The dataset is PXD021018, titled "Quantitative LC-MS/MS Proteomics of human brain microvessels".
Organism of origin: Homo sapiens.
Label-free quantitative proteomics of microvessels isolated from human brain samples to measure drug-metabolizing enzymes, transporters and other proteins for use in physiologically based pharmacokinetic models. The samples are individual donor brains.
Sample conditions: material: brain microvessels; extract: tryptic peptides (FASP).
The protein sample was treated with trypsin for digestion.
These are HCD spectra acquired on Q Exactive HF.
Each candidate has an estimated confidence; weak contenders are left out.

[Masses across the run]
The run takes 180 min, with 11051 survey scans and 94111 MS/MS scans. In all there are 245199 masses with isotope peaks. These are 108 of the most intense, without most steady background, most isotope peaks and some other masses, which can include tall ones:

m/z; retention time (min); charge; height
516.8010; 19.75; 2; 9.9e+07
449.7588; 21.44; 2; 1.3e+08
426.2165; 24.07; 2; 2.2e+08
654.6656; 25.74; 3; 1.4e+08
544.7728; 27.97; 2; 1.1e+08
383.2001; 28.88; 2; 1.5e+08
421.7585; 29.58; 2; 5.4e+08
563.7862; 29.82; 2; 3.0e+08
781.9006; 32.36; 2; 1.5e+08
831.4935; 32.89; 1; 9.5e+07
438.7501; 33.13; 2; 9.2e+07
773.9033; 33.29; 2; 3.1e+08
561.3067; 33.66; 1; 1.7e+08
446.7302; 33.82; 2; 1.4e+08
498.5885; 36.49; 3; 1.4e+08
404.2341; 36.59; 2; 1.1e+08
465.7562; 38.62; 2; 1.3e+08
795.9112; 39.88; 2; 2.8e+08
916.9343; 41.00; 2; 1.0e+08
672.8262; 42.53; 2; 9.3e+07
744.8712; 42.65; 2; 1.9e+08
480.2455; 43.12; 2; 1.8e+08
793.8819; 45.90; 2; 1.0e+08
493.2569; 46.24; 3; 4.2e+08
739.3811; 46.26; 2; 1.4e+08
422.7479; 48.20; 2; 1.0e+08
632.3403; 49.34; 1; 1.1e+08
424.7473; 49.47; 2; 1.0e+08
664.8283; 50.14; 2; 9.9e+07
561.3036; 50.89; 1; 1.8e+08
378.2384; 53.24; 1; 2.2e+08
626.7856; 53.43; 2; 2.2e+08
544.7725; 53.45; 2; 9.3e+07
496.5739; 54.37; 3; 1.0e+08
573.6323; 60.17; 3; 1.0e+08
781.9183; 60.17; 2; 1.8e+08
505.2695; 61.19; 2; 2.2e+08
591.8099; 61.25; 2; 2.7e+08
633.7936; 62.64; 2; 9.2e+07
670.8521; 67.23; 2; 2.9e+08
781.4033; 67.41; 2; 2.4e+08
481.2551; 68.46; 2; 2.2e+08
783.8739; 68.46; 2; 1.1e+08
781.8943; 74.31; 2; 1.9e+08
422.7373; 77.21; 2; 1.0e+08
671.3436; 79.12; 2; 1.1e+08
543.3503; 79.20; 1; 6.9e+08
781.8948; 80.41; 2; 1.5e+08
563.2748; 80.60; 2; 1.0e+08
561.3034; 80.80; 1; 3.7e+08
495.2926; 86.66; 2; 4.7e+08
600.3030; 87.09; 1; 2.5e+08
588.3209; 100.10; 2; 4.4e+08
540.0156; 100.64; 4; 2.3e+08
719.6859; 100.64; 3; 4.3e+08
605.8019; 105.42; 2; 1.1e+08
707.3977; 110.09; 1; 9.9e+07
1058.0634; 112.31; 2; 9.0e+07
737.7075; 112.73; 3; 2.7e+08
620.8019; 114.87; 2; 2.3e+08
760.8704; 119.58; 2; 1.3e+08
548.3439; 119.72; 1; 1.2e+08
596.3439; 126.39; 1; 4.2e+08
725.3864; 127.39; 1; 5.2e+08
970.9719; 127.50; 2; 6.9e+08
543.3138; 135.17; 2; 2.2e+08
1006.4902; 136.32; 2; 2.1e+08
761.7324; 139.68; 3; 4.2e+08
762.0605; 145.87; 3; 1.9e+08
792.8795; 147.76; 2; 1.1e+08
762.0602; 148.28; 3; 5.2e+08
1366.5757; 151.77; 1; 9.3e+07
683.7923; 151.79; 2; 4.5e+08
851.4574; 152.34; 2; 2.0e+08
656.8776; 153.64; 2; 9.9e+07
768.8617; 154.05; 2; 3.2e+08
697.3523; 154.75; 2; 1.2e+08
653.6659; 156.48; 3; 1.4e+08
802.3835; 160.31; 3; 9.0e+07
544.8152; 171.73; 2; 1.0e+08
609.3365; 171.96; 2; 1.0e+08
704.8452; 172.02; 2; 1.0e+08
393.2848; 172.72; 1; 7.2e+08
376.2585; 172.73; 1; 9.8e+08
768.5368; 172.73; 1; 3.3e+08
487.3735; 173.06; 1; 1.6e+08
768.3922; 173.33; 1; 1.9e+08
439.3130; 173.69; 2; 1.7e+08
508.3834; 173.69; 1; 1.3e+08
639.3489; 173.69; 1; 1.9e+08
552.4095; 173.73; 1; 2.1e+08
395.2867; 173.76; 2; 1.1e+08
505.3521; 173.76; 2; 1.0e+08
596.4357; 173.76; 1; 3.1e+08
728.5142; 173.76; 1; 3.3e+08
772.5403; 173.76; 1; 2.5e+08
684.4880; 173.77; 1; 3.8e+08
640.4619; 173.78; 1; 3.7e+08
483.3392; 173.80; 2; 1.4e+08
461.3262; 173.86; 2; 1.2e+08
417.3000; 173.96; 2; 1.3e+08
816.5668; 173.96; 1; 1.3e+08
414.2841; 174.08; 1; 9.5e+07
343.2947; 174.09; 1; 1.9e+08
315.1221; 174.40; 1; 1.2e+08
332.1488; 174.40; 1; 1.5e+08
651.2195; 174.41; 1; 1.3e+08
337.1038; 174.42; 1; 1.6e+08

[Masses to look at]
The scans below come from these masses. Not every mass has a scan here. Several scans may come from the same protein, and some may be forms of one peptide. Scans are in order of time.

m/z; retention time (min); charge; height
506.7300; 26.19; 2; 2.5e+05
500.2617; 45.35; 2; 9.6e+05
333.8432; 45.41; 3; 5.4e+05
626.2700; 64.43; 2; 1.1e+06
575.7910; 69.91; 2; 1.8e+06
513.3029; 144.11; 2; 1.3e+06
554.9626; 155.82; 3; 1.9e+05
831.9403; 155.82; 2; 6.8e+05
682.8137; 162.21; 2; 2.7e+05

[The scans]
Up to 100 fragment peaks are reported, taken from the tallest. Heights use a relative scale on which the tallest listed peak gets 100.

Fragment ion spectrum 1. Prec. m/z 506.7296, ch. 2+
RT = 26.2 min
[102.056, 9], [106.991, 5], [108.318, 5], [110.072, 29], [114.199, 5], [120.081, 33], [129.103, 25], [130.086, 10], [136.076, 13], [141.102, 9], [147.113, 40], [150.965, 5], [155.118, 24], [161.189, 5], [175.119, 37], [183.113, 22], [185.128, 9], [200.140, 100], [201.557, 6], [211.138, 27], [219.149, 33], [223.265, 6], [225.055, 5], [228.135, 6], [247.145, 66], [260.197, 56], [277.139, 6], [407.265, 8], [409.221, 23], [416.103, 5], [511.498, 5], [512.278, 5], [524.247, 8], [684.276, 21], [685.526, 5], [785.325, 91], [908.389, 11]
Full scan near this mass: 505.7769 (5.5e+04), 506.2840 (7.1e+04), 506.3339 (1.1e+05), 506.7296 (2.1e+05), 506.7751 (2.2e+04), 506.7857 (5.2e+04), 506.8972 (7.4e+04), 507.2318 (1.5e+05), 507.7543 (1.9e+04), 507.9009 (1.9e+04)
Leading candidate: NITC(cam)DSFR
Chance of being right: 99%
Source protein: Phytanoyl-CoA hydroxylase-interacting protein (PHYHIP, Q92561)
Explained peaks: y(1) = 175.119, y(3) = 409.221, y(4) = 524.247, y(5) = 684.276, y(6) = 785.325, b(2) = 228.135, a(2) = 200.140, immonium F = 120.081

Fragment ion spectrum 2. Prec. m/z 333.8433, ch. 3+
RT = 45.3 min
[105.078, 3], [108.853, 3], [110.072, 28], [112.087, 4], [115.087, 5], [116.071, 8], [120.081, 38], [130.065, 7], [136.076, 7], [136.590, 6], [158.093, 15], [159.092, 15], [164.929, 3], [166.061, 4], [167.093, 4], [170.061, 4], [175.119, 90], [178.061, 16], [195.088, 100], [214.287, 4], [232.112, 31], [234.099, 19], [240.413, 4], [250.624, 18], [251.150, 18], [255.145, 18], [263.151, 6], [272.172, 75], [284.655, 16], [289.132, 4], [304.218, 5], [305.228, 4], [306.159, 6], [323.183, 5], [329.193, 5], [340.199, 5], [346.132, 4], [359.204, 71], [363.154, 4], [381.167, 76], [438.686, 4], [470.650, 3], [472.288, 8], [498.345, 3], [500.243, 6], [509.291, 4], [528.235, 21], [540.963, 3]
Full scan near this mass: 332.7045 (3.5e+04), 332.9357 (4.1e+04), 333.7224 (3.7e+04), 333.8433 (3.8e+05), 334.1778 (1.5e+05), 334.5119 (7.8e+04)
Leading candidate: GHWFLSPR
Chance of being right: 99%
Source protein: Phytanoyl-CoA hydroxylase-interacting protein (PHYHIP, Q92561) (or a close relative)
Explained peaks: y(1) = 175.119, y(2) = 272.172, y(2)++ = 136.590, y(3) = 359.204, y(4) = 472.288, b(2) = 195.088, b(3) = 381.167, b(4) = 528.235, y(1)-NH3 = 158.093, y(2)-NH3 = 255.145, b(3)-H2O = 363.154, a(2) = 167.093, a(4) = 500.243, immonium H = 110.072, immonium R-NH3 = 112.087, immonium F = 120.081, immonium W = 159.092

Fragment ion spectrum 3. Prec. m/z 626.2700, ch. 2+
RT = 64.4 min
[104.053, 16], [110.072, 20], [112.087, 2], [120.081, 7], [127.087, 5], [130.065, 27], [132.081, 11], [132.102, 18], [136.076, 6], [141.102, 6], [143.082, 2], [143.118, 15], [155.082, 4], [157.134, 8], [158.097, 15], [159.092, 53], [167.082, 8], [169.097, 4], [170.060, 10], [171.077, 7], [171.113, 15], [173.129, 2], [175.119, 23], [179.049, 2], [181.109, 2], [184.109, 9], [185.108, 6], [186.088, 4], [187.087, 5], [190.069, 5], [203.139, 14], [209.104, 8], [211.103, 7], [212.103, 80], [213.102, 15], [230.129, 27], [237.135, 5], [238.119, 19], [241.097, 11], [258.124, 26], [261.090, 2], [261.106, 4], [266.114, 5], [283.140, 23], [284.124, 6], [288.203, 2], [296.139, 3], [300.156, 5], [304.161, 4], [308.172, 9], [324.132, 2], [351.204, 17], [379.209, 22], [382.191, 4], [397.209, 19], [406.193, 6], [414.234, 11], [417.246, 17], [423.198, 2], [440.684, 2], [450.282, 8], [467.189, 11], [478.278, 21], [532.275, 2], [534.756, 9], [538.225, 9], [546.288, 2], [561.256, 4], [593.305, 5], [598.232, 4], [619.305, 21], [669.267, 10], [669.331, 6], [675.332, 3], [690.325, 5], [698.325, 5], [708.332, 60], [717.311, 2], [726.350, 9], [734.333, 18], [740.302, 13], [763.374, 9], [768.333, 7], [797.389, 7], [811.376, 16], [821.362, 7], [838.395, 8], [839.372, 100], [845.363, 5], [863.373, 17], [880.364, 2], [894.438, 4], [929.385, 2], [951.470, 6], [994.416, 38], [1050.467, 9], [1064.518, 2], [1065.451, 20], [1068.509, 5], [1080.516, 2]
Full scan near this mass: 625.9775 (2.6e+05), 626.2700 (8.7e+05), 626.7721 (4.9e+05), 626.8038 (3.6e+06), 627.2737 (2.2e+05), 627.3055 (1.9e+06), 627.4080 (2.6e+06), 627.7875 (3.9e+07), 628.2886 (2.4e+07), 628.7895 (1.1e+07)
Leading candidate: WAMEDSDLER
Chance of being right: 99%
Source protein: Phytanoyl-CoA hydroxylase-interacting protein (PHYHIP, Q92561)
Explained peaks: y(1) = 175.119, y(2) = 304.161, y(3) = 417.246, y(4) = 532.275, y(5) = 619.305, y(6) = 734.333, y(7) = 863.373, y(8) = 994.416, y(9) = 1065.451, b(2) = 258.124, y(6)-NH3 = 717.311, y(7)-H2O = 845.363, a(2) = 230.129, immonium M = 104.053, immonium R-NH3 = 112.087, immonium W = 159.092

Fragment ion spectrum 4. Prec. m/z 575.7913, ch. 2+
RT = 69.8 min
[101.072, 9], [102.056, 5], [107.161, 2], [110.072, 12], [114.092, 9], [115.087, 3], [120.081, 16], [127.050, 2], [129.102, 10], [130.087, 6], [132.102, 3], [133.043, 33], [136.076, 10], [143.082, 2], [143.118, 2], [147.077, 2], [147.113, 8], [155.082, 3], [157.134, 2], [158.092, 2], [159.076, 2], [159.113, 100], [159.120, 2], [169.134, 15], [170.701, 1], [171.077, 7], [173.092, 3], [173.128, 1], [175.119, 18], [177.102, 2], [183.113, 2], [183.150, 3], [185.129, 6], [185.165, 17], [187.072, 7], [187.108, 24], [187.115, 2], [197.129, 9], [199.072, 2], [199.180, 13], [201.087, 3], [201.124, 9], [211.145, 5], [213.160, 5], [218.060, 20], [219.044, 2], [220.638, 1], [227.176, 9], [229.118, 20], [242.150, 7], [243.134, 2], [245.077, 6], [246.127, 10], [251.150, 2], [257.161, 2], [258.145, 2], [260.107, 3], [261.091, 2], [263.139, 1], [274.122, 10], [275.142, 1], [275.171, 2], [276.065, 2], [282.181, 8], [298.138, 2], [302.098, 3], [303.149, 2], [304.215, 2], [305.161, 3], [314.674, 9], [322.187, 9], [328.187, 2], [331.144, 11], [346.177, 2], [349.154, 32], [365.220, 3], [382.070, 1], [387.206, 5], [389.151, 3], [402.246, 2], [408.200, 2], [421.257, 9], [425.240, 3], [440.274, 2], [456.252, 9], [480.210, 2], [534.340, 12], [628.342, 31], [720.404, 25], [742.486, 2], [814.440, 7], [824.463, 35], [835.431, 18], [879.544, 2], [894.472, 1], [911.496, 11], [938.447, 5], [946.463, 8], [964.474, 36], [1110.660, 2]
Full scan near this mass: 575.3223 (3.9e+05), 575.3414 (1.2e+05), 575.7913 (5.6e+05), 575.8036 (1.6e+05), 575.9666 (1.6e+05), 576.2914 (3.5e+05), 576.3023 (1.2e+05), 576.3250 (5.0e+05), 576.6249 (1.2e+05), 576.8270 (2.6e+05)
Leading candidate: SVEDGELVFR
Chance of being right: 99%
Source protein: Phytanoyl-CoA hydroxylase-interacting protein (PHYHIP, Q92561)
Explained peaks: y(1) = 175.119, y(2) = 322.187, y(3) = 421.257, y(4) = 534.340, y(6) = 720.404, y(7) = 835.431, y(8) = 964.474, b(2) = 187.108, y(1)-NH3 = 158.092, y(2)-NH3 = 305.161, y(8)-H2O = 946.463, b(3)-H2O = 298.138, a(2) = 159.113, int. EDG = 302.098, immonium E = 102.056, immonium F = 120.081

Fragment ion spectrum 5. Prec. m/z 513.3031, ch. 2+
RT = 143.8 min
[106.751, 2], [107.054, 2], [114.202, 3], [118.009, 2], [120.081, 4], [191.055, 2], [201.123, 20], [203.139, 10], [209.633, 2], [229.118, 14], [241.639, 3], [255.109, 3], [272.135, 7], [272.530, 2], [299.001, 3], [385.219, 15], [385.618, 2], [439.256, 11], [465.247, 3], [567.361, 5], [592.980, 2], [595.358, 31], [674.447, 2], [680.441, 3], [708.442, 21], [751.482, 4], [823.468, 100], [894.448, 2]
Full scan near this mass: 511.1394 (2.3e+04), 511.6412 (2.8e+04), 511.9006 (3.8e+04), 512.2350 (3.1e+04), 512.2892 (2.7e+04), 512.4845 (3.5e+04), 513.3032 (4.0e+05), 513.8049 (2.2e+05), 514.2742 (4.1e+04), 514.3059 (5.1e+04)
Leading candidate: DRLPLLDIA
Chance of being right: 99%
Source protein: Phytanoyl-CoA hydroxylase-interacting protein (PHYHIP, Q92561)
Explained peaks: y(2) = 203.139, b(2) = 272.135, b(3) = 385.219, b(4)++ = 241.639, b(5) = 595.358, b(6) = 708.442, b(7) = 823.468, b(2)-NH3 = 255.109, b(4)-NH3 = 465.247, a(5) = 567.361, a(6) = 680.441, int. LD-CO = 201.123, int. LD = 229.118, int. PLLD = 439.256

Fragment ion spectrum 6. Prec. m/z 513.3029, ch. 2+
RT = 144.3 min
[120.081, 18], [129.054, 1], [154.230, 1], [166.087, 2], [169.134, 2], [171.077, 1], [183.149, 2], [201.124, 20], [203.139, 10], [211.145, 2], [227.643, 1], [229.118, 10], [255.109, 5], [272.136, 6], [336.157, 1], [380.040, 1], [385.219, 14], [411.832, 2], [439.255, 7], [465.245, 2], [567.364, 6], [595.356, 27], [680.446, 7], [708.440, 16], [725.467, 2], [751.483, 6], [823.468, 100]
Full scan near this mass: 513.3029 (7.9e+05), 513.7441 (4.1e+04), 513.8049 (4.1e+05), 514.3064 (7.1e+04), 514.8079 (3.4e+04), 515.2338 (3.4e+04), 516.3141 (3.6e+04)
The same precursor as scan 5. The peaks in common include that scan's b(2), b(3), b(5), b(6), b(7) and y(2).
Leading candidate: DRLPLLDIA
Chance of being right: 99%
Source protein: Phytanoyl-CoA hydroxylase-interacting protein (PHYHIP, Q92561)
Explained peaks: y(2) = 203.139, b(2) = 272.136, b(3) = 385.219, b(5) = 595.356, b(6) = 708.440, b(7) = 823.468, b(2)-NH3 = 255.109, b(4)-NH3 = 465.245, a(5) = 567.364, a(6) = 680.446, int. LP-CO = 183.149, int. LD-CO = 201.124, int. LP = 211.145, int. LD = 229.118, int. PLLD = 439.255

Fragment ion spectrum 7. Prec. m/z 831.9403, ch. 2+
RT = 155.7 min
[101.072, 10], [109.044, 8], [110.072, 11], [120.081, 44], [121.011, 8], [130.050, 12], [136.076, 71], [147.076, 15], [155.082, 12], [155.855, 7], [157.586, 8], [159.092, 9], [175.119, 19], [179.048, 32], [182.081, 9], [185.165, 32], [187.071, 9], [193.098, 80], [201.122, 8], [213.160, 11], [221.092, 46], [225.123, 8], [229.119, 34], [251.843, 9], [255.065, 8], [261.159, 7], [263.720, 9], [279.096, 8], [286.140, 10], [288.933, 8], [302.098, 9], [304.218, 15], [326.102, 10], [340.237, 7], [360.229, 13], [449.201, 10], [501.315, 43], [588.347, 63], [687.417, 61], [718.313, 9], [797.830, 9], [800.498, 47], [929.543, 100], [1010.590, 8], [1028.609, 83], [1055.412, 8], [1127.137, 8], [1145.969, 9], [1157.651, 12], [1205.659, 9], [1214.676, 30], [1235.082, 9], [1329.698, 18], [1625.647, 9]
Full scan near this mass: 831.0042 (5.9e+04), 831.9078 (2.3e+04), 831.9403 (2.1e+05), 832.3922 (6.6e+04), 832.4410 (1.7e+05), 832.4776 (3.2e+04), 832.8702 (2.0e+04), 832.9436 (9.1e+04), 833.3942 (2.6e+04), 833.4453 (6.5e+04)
Leading candidate: GYLDGEVELVSGVVAR
Chance of being right: 99%
Source protein: Synaptic vesicle membrane protein VAT-1 homolog (VAT1, Q99536)
Explained peaks: y(1) = 175.119, y(5) = 501.315, y(6) = 588.347, y(7) = 687.417, y(8) = 800.498, y(9) = 929.543, y(10) = 1028.609, y(11) = 1157.651, y(12) = 1214.676, y(13) = 1329.698, b(2) = 221.092, b(4) = 449.201, a(2) = 193.098, int. LV-CO = 185.165, int. GE = 187.071, int. LD-CO = 201.122, int. LV = 213.160, int. LD = 229.119, int. LDG = 286.140, int. DGE = 302.098, immonium Y = 136.076

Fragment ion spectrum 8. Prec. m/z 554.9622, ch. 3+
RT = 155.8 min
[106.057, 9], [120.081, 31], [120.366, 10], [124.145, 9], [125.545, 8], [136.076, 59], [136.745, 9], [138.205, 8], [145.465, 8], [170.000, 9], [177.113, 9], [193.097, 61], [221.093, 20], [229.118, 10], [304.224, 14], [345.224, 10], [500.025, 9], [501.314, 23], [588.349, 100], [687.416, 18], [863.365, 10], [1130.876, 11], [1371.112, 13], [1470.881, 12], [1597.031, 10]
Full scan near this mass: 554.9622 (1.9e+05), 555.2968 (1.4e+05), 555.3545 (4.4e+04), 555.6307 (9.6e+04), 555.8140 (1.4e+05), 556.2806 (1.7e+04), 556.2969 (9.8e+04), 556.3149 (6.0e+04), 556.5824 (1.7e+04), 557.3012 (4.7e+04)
Same neutral mass as scan 7, at another charge and at about the same time. Recurring here: scan 7's b(2), y(5), y(6) and y(7).
Leading candidate: GYLDGEVELVSGVVAR
Chance of being right: 90%
Source protein: Synaptic vesicle membrane protein VAT-1 homolog (VAT1, Q99536)
Explained peaks: y(3) = 345.224, y(5) = 501.314, y(6) = 588.349, y(7) = 687.416, b(2) = 221.093, b(8) = 863.365, a(2) = 193.097, int. LD = 229.118, immonium Y = 136.076

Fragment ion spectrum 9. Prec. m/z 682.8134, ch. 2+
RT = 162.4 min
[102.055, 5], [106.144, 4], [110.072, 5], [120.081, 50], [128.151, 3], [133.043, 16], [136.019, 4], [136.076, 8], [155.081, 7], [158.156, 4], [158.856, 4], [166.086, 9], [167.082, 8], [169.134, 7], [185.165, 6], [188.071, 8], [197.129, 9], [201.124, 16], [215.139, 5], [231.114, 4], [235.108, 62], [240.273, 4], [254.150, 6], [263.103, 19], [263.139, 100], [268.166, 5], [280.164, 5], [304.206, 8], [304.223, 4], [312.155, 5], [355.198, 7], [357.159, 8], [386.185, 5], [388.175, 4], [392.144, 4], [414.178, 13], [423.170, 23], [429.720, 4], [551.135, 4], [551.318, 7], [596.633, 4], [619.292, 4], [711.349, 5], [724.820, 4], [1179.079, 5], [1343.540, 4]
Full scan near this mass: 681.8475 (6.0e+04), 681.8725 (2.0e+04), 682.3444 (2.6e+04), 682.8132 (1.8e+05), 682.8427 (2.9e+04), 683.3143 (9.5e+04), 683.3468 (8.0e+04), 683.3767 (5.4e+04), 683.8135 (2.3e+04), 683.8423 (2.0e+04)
Leading candidate: DFEPSLGPVC(cam)PF
Chance of being right: 99%
Source protein: Decorin (DCN, P07585)
Explained peaks: y(1) = 166.086, y(2) = 263.139, y(3) = 423.170, y(5) = 619.292, b(2) = 263.103, b(3) = 392.144, a(2) = 235.108, int. GP = 155.081, int. PV-CO = 169.134, int. PV = 197.129, int. SL = 201.124, int. GPV = 254.150, int. LGP = 268.166, int. PSLG = 355.198, int. PVC(cam) = 357.159, int. GPVC(cam) = 414.178, int. PSLGPV = 551.318, immonium E = 102.055, immonium F = 120.081, immonium C(cam) = 133.043

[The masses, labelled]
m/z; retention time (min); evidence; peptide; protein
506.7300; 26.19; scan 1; NITC(cam)DSFR; PHYHIP
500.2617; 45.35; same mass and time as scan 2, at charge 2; GHWFLSPR; PHYHIP (or a close relative)
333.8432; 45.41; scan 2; GHWFLSPR; PHYHIP (or a close relative)
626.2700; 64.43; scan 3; WAMEDSDLER; PHYHIP
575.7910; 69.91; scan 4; SVEDGELVFR; PHYHIP
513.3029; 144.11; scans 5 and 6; DRLPLLDIA; PHYHIP
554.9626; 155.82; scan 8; GYLDGEVELVSGVVAR; VAT1
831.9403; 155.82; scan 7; GYLDGEVELVSGVVAR; VAT1
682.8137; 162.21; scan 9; DFEPSLGPVC(cam)PF; DCN

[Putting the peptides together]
- Scans 1, 2, 3, 4, 5 and 6: 5 peptides of Phytanoyl-CoA hydroxylase-interacting protein (PHYHIP, Q92561). These scans cover residues 14-21, 24-33, 74-81, 252-260 and 268-277 of its 330 residues. 1 of the peptides could also come from a close relative.